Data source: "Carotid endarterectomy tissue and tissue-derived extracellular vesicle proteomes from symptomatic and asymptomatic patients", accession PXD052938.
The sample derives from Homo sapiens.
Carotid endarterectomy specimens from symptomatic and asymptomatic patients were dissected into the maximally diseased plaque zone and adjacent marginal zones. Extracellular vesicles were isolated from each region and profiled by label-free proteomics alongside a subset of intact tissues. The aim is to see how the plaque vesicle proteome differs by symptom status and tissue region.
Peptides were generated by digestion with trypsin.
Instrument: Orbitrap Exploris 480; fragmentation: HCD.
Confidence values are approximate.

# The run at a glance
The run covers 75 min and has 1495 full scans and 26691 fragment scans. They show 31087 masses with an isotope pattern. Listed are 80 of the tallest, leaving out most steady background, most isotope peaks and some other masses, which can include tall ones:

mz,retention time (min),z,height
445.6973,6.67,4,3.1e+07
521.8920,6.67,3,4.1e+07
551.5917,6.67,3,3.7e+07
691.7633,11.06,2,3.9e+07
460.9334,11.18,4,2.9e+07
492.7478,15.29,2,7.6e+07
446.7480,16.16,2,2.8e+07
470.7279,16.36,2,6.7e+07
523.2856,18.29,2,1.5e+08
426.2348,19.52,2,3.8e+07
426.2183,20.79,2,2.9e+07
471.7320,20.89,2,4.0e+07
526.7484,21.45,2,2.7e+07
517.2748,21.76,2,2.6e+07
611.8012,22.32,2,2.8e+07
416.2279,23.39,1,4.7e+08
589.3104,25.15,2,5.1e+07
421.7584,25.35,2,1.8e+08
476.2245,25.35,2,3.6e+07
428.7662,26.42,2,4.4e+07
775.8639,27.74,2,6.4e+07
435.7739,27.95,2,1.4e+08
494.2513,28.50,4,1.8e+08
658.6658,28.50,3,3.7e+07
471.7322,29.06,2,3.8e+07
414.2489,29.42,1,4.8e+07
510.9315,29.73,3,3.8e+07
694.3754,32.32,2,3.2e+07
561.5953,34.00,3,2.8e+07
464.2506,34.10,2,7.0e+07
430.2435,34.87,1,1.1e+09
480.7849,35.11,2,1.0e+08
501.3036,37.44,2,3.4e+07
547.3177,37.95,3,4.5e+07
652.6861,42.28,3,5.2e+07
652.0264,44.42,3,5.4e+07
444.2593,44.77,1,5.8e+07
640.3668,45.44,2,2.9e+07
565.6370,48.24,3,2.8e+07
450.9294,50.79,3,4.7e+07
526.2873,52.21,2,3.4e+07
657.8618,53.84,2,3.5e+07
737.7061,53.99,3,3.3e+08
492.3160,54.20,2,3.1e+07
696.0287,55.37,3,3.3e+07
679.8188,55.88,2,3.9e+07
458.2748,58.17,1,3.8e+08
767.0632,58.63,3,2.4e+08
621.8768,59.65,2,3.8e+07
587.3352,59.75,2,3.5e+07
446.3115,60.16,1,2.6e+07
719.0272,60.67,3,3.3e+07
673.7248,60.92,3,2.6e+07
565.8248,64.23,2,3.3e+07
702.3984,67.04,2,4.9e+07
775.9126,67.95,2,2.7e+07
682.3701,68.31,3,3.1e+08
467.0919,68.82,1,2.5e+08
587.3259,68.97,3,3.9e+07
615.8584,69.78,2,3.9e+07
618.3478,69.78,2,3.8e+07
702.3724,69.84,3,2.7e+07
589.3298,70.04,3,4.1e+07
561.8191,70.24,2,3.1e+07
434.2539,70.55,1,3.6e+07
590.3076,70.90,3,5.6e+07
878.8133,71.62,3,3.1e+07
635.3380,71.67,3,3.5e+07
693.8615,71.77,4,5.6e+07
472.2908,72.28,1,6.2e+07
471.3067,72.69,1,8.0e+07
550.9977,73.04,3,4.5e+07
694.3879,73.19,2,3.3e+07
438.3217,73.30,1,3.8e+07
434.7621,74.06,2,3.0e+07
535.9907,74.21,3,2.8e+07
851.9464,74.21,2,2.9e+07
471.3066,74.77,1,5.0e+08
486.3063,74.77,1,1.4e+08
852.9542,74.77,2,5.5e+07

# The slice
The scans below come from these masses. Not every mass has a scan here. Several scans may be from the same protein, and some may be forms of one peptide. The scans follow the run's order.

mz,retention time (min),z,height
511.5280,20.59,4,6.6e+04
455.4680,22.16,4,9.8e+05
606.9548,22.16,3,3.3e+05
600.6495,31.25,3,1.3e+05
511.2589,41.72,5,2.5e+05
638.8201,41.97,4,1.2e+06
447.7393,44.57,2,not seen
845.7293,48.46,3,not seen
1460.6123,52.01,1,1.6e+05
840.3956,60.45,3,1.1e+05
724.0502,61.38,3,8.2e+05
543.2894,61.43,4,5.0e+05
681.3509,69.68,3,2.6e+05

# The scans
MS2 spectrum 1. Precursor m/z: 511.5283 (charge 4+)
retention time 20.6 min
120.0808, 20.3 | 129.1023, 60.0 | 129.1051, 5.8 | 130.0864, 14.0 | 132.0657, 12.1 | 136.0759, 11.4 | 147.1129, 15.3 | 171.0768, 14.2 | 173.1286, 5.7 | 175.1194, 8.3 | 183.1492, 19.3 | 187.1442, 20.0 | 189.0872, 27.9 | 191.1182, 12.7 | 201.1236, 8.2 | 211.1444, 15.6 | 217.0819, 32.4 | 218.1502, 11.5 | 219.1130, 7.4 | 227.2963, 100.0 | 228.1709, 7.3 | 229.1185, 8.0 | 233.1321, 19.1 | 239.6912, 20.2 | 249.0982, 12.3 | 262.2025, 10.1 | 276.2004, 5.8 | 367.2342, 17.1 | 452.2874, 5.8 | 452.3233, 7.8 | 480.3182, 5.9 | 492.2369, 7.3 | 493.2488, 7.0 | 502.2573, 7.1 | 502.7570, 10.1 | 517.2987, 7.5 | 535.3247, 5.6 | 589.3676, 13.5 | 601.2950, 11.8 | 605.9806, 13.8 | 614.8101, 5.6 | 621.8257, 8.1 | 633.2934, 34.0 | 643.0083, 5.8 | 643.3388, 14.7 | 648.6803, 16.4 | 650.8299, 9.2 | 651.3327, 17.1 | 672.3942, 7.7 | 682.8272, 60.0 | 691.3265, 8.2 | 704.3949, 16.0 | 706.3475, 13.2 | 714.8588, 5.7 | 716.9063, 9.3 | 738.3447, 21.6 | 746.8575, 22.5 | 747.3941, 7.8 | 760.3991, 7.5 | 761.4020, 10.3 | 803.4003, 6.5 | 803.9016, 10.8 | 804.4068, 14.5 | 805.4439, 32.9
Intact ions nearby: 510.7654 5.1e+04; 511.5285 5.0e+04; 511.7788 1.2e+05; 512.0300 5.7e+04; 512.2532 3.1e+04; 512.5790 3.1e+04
Peak assignments:
129.1023  y1-18
130.0864  y1-17
147.1129  y1
201.1236  y2-17
211.1444  b2-17
218.1502  y2
228.1709  b2
276.2004  b5^2+
452.2874  int. PLLQ
452.3233  int. KPLL
493.2488  y4
601.2950  y10-64^2+
605.9806  y15^3+
633.2934  y10^2+
648.6803  y16^3+
650.8299  y11-64^2+
682.8272  y11^2+
714.8588  y12-64^2+
738.3447  y12-17^2+
746.8575  y12^2+
803.4003  y13^2+
803.9016  y13^2+ 13C
804.4068  y13^2+ 13C2
First choice: VKPLLQVTRQEEEM[+15.9949]QAK 99%
Source protein: Myosin-11 (MYH11, P35749)

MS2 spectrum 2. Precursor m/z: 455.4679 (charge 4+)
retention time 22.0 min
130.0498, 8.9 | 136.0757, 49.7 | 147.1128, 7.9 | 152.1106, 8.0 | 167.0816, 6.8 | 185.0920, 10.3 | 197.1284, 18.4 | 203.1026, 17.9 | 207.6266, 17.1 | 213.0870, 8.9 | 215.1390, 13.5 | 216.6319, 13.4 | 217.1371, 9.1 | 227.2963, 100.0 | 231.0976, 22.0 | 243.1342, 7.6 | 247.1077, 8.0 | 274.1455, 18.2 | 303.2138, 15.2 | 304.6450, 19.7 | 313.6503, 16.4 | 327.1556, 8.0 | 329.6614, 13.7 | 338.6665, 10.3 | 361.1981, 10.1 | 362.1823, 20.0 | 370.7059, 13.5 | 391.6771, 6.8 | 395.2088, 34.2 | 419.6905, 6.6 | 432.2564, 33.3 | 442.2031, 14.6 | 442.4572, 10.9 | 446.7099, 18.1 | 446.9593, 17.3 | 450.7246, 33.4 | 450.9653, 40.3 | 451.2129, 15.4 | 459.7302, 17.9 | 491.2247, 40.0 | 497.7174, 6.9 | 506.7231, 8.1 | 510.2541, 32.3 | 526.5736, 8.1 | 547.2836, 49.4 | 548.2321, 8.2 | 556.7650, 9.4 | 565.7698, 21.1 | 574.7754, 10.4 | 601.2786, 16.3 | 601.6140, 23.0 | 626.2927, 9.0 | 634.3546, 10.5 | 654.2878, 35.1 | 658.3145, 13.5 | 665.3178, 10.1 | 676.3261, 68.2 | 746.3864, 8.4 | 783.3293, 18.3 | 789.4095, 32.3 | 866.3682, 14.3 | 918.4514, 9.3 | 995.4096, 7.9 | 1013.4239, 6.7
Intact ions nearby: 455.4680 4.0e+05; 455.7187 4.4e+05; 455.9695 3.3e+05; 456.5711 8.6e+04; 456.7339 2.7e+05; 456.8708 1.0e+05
Peak assignments:
136.0757  Y immonium
147.1128  y1
152.1106  y2^2+
203.1026  int. ET-28
207.6266  y3-18^2+
213.0870  int. ET-18
215.1390  int. EL-28
216.6319  y3^2+
231.0976  int. ET
243.1342  int. EL
274.1455  y4^2+
303.2138  y2
327.1556  b5-18^2+
329.6614  y5-18^2+
338.6665  y5^2+
361.1981  b3-18
362.1823  b3-17
391.6771  b6-18^2+
395.2088  y6^2+
432.2564  y3
442.2031  b7-18^2+
450.7246  y7-18^2+
450.9653  parent-18^4+
451.2129  parent-18^4+ 13C
459.7302  y7^2+
491.2247  b4-17
506.7231  b8-18^2+
510.2541  y8^2+
526.5736  y12^3+
547.2836  y4
565.7698  y9-18^2+
574.7754  y9^2+
654.2878  b5-17
658.3145  y5-18
676.3261  y5
783.3293  b6-17
789.4095  y6
918.4514  y7
1013.4239  b8-17
First choice: QLHEYETELEDERK 99%
Source protein: Myosin-11 (MYH11, P35749)

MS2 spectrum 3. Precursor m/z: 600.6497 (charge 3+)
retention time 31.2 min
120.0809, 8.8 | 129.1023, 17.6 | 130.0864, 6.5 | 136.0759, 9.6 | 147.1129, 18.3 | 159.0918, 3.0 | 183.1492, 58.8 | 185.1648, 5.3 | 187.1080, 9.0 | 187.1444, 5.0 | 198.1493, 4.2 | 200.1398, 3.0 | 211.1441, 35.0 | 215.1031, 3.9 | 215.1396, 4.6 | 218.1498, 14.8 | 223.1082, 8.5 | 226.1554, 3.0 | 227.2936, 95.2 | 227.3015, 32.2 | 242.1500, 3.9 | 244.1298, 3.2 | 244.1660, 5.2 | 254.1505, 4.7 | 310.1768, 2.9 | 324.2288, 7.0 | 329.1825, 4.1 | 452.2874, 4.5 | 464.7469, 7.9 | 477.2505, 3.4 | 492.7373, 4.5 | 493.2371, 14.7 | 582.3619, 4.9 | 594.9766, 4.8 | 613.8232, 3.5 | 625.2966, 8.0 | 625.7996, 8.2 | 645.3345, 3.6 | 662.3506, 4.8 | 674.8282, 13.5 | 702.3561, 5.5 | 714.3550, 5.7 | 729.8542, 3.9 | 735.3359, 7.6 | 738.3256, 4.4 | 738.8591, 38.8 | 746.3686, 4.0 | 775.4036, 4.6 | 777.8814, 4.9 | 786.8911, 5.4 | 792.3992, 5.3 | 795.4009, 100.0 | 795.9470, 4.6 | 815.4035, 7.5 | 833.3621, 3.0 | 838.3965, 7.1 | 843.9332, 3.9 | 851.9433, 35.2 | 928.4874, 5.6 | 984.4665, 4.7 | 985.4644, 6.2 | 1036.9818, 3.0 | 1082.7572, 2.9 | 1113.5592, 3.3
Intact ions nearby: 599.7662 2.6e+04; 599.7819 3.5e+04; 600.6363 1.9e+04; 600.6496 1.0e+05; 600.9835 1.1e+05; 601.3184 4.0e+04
Peak assignments:
129.1023  y1-18
130.0864  y1-17
147.1129  y1
183.1492  a2
200.1398  y2-18
211.1441  b2
218.1498  y2
242.1500  int. LQ
324.2288  b3
329.1825  y3-17
452.2874  b4
477.2505  y4
594.9766  parent-17^3+
625.2966  y10^2+
625.7996  y10^2+ 13C
662.3506  b11^2+
674.8282  y11^2+
729.8542  y12-18^2+
735.3359  y6
738.8591  y12^2+
786.8911  y13-17^2+
795.4009  y13^2+
851.9433  y14^2+
First choice: PLLQVTRQEEEMQAK 99%
Source protein: Myosin-11 (MYH11, P35749)

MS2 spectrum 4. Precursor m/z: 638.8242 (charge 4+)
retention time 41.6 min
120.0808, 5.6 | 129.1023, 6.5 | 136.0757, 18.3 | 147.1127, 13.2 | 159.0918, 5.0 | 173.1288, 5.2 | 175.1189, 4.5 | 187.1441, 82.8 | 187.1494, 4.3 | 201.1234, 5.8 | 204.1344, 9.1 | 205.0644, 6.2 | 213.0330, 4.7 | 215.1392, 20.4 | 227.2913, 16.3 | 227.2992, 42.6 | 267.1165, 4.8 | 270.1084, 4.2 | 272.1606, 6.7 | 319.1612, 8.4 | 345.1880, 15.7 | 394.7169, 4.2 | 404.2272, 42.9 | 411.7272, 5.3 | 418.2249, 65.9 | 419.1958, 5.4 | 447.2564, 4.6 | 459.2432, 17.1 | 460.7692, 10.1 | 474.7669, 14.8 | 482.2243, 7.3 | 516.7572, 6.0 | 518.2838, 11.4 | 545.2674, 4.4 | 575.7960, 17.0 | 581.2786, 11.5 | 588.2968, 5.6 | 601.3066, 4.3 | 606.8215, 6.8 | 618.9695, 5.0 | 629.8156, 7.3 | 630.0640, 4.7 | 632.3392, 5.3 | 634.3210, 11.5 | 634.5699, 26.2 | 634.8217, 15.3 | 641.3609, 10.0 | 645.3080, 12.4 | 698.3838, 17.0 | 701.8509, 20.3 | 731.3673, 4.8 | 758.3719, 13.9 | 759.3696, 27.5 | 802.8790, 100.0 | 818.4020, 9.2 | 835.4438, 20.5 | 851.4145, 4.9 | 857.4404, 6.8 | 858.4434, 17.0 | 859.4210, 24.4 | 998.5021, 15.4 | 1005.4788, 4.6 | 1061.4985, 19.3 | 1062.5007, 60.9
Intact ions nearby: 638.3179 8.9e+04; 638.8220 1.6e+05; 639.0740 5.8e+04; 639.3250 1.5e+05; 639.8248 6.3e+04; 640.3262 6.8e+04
Peak assignments:
173.1288  int. IS-28
175.1189  y1
201.1234  int. IS
345.1880  y6^2+
418.2249  b7^2+
459.2432  y8^2+
474.7669  b8^2+
516.7572  y9^2+
518.2838  b9^2+
575.7960  b10^2+
581.2786  y10^2+
618.9695  y16^3+
632.3392  b11^2+
634.3210  parent-18^4+
634.5699  parent-17^4+
634.8217  parent-17^4+ 13C
641.3609  b5
645.3080  y11^2+
698.3838  b6
701.8509  y12^2+
759.3696  y13^2+
802.8790  y14^2+
818.4020  b14^2+
835.4438  b7
859.4210  y15^2+
First choice: IRELEGHISDLQEDLDSERAAR 99%
Source protein: Myosin-11 (MYH11, P35749)
Likely co-fragmented peptide: TLGM[+15.9949]VYIYDGK/2 at m/z 638.32, with y1 147.1127, y2 204.1344, b2 215.1392, b3 272.1606, y3 319.1612, b4 419.1958, y4 482.2243, y6 758.3719, y7 857.4404, y9 1061.4985

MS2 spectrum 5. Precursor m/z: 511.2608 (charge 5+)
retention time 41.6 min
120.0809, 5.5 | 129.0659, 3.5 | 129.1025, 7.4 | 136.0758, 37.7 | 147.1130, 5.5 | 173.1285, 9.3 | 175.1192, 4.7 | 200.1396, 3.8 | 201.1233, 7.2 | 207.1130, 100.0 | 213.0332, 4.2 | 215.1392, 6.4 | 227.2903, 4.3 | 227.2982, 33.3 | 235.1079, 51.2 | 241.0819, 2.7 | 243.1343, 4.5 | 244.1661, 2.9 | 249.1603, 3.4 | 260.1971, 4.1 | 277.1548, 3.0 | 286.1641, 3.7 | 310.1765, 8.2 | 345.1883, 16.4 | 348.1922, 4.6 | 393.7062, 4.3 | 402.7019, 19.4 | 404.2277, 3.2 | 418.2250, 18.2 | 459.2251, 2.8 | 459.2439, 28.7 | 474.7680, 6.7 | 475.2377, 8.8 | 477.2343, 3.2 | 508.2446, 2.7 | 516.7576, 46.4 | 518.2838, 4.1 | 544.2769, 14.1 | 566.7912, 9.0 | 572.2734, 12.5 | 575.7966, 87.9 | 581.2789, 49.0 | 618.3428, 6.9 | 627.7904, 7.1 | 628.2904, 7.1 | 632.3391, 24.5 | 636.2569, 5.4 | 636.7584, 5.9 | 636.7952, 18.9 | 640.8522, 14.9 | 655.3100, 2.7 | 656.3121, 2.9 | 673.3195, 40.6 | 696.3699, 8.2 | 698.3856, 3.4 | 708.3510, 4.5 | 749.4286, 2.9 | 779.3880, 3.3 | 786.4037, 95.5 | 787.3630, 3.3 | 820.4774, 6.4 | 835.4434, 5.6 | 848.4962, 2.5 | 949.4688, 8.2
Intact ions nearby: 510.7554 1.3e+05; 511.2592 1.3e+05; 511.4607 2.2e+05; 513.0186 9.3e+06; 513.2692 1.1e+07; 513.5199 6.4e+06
Same neutral mass as scan 4, at another charge and at about the same time. The peaks in common include scan 4's b9^2+, b10^2+, b11^2+, y1, y6^2+, y8^2+, y9^2+ and y10^2+.
Peak assignments:
175.1192  y1
345.1883  y6^2+
402.7019  y7^2+
418.2250  b7^2+
459.2439  y8^2+
474.7680  b8^2+
508.2446  y9-17^2+
516.7576  y9^2+
518.2838  b9^2+
566.7912  b10-18^2+
572.2734  y10-18^2+
575.7966  b10^2+
581.2789  y10^2+
632.3391  b11^2+
636.7952  y11-17^2+
696.3699  b12^2+
698.3856  b6
787.3630  y7-17
835.4434  b7
First choice: IRELEGHISDLQEDLDSERAAR 98%
Source protein: Myosin-11 (MYH11, P35749)
Likely co-fragmented peptide: AYLESFYK/2 at m/z 510.76, with y1 147.1130, b2 235.1079, y2 310.1765, b3 348.1922, b4 477.2343, y4 544.2769, y5 673.3195, y6 786.4037, y7 949.4688

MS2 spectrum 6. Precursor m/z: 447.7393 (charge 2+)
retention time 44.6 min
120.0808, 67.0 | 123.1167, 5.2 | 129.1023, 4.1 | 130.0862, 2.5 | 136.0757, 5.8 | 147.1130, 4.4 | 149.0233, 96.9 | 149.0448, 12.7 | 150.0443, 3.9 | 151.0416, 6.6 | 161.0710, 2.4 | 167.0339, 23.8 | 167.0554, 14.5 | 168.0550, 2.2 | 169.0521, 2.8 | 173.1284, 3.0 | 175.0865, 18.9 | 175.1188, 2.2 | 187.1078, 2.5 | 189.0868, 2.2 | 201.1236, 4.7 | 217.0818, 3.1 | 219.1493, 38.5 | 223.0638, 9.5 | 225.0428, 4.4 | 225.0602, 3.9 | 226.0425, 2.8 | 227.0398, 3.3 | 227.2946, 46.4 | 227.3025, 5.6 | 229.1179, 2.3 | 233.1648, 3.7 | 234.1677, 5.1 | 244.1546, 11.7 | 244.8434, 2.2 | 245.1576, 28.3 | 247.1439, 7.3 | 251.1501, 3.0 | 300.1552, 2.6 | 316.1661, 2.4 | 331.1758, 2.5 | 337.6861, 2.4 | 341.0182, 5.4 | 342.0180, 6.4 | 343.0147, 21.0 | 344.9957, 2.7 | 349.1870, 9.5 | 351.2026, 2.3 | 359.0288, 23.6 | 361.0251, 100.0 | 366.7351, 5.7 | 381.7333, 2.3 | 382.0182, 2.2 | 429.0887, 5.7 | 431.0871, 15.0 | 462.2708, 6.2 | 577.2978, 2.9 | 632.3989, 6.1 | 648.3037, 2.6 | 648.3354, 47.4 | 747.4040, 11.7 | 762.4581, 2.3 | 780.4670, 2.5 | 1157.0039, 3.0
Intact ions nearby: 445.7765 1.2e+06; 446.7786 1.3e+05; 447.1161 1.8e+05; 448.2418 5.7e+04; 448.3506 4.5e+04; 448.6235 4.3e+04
Peak assignments:
120.0808  F immonium
129.1023  y1-18
130.0862  y1-17
147.1130  y1
219.1493  a2
247.1439  b2
300.1552  int. ADL
331.1758  y2-18
349.1870  y2
462.2708  y3
577.2978  y4
648.3354  y5
747.4040  y6
First choice: FVADLW[+15.9949]K 75%
Source protein: Myosin-11 (MYH11, P35749), if the peptide is right

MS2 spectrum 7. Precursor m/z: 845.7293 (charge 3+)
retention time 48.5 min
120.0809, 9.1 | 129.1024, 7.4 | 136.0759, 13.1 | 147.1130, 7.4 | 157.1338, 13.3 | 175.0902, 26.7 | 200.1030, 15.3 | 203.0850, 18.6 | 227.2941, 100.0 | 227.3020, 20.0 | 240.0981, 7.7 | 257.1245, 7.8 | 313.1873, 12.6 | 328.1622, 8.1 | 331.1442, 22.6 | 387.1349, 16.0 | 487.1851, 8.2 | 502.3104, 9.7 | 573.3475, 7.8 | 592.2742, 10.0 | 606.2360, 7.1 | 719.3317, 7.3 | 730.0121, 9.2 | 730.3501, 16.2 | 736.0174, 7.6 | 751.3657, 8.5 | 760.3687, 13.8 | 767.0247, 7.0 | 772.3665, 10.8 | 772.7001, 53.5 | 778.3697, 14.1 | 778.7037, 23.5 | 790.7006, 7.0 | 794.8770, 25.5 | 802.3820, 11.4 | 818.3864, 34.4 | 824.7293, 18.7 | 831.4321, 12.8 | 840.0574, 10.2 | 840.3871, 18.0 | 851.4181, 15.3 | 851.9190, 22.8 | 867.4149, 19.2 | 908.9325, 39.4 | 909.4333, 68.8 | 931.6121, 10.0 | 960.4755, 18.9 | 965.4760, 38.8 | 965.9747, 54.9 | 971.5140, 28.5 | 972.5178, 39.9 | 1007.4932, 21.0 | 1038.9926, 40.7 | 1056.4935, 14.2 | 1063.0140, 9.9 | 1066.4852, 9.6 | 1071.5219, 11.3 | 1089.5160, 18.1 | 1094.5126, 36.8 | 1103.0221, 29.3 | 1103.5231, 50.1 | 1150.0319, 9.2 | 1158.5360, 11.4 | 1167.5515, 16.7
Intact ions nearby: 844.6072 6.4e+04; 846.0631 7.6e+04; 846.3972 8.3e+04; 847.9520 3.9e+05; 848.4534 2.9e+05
Peak assignments:
129.1024  y1-18
147.1130  y1
175.0902  a2
203.0850  b2
328.1622  int. AQQ
331.1442  b3
502.3104  y4
573.3475  y5
606.2360  b5
730.3501  y12^2+
778.3697  y19^3+
778.7037  y19^3+ 13C
794.8770  y13^2+
831.4321  y7
840.0574  parent-17^3+
840.3871  parent-17^3+ 13C
851.4181  y14^2+
851.9190  y14^2+ 13C
908.9325  y15^2+
909.4333  y15^2+ 13C
960.4755  y8
965.4760  y16^2+
965.9747  y16^2+ 13C
1038.9926  y17^2+
1089.5160  y9
1094.5126  y18-17^2+
1103.0221  y18^2+
1103.5231  y18^2+ 13C
1158.5360  y19-17^2+
First choice: MAQQM[+15.9949]LDLEEQLEEEEAARQK 99%
Source protein: Myosin-11 (MYH11, P35749)

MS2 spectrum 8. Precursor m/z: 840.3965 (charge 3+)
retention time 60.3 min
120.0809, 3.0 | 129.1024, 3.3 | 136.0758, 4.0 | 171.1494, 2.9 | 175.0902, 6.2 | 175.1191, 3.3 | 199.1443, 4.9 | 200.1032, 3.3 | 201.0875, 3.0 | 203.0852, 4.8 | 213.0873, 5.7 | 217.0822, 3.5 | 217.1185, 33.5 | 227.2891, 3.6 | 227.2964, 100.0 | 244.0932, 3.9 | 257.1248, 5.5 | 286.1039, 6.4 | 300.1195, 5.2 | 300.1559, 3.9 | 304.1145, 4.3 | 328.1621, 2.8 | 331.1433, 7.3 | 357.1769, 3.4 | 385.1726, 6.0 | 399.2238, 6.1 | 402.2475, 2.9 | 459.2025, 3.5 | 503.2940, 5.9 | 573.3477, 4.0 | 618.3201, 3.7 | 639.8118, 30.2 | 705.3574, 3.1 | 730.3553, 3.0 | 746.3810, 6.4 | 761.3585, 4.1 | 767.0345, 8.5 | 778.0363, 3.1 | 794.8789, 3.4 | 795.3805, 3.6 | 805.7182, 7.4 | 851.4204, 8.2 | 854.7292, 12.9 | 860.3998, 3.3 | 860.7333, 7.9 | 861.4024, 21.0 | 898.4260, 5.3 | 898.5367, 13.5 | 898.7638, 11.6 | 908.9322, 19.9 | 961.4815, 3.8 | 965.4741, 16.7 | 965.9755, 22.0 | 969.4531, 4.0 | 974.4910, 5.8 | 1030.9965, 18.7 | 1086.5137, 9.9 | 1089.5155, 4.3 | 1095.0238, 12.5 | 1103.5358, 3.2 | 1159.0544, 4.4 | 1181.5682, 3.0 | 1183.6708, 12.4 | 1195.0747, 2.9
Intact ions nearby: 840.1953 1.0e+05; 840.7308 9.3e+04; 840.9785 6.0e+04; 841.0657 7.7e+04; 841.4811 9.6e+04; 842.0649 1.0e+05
Compared with scan 7, this peptide measures about 16.00 Da lighter. Recurring here: scan 7's b3, y5, y9, y12^2+, y13^2+, y14^2+, y15^2+ and y16^2+. Shifted by that mass, divided by the ion's charge: scan 7's y17^2+ to 1030.9965, y18^2+ to 1095.0238.
Peak assignments:
129.1024  y1-18
175.0902  a2
203.0852  b2
328.1621  int. AQQ
331.1433  b3
459.2025  b4
573.3477  y5
730.3553  y12^2+
794.8789  y13^2+
795.3805  y13^2+ 13C
851.4204  y14^2+
908.9322  y15^2+
965.4741  y16^2+
965.9755  y16^2+ 13C
1030.9965  y17^2+
1086.5137  y18-17^2+
1089.5155  y9
1095.0238  y18^2+
1159.0544  y19^2+
First choice: MAQQMLDLEEQLEEEEAARQK 99%
Source protein: Myosin-11 (MYH11, P35749)

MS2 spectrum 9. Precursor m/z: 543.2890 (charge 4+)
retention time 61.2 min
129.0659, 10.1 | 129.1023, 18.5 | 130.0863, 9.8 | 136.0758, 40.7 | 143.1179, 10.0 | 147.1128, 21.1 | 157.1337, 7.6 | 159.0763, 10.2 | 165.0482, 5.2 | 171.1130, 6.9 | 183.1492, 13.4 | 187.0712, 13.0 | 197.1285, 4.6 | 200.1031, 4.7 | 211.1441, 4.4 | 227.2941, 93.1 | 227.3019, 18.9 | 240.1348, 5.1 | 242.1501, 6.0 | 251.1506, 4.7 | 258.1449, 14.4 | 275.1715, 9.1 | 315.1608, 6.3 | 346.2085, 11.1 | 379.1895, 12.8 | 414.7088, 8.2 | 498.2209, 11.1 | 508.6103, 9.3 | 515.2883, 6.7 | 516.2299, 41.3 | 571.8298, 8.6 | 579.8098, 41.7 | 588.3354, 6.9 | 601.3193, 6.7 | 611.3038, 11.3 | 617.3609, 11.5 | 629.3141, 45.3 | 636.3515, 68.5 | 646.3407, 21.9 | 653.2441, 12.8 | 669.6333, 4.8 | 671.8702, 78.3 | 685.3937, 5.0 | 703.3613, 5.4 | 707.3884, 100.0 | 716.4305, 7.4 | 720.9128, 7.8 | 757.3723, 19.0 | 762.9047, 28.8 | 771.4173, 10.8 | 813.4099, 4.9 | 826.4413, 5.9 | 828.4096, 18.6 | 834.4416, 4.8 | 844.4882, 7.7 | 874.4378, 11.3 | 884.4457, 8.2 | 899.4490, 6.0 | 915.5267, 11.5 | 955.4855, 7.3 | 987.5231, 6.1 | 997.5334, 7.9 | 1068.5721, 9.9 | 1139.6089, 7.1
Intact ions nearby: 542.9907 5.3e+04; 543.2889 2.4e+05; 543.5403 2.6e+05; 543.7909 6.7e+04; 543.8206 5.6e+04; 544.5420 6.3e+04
Peak assignments:
129.1023  y1-18
130.0863  y1-17
147.1128  y1
200.1031  int. QA
240.1348  b2-18
242.1501  int. LQ
258.1449  b2
275.1715  y2
315.1608  b5^2+
346.2085  y3
379.1895  b6^2+
414.7088  b7^2+
498.2209  b4-18
516.2299  b4
579.8098  y10^2+
588.3354  y5
601.3193  a5
611.3038  b5-18
629.3141  b5
636.3515  y11^2+
671.8702  y12^2+
703.3613  y6
707.3884  y13^2+
757.3723  b6
762.9047  y14-17^2+
771.4173  y14^2+
828.4096  b7
899.4490  b8
First choice: KEEELQAALARLDDEIAQK 99%
Source protein: Myosin-11 (MYH11, P35749)

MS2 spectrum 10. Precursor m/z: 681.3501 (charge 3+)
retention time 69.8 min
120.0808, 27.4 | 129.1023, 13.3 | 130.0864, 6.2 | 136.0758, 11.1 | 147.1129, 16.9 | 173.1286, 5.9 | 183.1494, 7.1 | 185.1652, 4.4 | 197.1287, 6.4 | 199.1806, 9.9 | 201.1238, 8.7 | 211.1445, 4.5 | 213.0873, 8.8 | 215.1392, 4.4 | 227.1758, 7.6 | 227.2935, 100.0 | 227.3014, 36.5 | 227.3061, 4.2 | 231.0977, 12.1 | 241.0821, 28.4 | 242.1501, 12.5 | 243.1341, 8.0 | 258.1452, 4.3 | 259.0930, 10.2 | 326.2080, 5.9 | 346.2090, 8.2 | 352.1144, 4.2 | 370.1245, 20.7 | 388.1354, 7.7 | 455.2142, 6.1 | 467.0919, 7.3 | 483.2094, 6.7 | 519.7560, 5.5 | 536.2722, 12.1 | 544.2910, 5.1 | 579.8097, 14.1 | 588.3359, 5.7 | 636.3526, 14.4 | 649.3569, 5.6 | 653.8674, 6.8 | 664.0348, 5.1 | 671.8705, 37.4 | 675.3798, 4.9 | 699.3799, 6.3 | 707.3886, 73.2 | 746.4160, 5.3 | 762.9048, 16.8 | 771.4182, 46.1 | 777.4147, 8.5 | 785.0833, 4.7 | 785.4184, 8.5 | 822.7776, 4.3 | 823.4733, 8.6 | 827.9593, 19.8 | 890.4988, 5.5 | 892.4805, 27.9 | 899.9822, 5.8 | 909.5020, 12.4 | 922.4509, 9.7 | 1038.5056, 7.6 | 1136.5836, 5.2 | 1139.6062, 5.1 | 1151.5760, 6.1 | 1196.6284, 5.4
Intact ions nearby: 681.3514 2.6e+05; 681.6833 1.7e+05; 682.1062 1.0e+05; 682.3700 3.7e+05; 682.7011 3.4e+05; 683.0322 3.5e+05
Compared with scan 9, this peptide measures about 128.10 Da lighter. Shared peaks include scan 9's y1, y3, y5, y10^2+, y11^2+, y12^2+, y13^2+ and y14^2+. Shifted by that mass: scan 9's b4 to 388.1354 (b3 here).
Peak assignments:
129.1023  y1-18
130.0864  y1-17
147.1129  y1
215.1392  int. EL-28
231.0977  a2
241.0821  b2-18
242.1501  int. LQ
243.1341  int. EL
258.1452  y2-17
259.0930  b2
346.2090  y3
370.1245  b3-18
388.1354  b3
483.2094  b4-18
544.2910  y9^2+
579.8097  y10^2+
588.3359  y5
636.3526  y11^2+
671.8705  y12^2+
707.3886  y13^2+
762.9048  y14-17^2+
771.4182  y14^2+
827.9593  y15^2+
892.4805  y16^2+
First choice: EEELQAALARLDDEIAQK 99%
Source protein: Myosin-11 (MYH11, P35749)
Likely co-fragmented peptide: NM[+15.9949]GAHAVVLELLQIPYEK/3 at m/z 681.03, with y4 536.2722, y5 649.3569, y6 777.4147, y7 890.4988, b10 1038.5056

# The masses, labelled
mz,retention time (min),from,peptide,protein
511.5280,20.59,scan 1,VKPLLQVTRQEEEM[+15.9949]QAK,MYH11
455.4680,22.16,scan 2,QLHEYETELEDERK,MYH11
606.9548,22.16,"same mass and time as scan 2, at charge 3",QLHEYETELEDERK,MYH11
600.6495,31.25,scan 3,PLLQVTRQEEEMQAK,MYH11
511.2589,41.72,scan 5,IRELEGHISDLQEDLDSERAAR,MYH11
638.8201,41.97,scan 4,IRELEGHISDLQEDLDSERAAR,MYH11
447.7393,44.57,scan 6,FVADLW[+15.9949]K (uncertain),"MYH11, if the peptide is right"
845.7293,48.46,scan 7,MAQQM[+15.9949]LDLEEQLEEEEAARQK,MYH11
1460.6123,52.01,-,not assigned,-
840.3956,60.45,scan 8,MAQQMLDLEEQLEEEEAARQK,MYH11
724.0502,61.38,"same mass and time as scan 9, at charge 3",KEEELQAALARLDDEIAQK,MYH11
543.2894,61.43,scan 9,KEEELQAALARLDDEIAQK,MYH11
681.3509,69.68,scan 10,EEELQAALARLDDEIAQK,MYH11

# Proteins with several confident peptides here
- Scans 1, 2, 3, 4, 5, 7, 8, 9 and 10: 7 peptides of Myosin-11 (MYH11, P35749). These scans cover residues 841-857, 948-968, 1088-1106, 1113-1134 and 1597-1610 of its 1972 residues. Scan 6 may belong here too.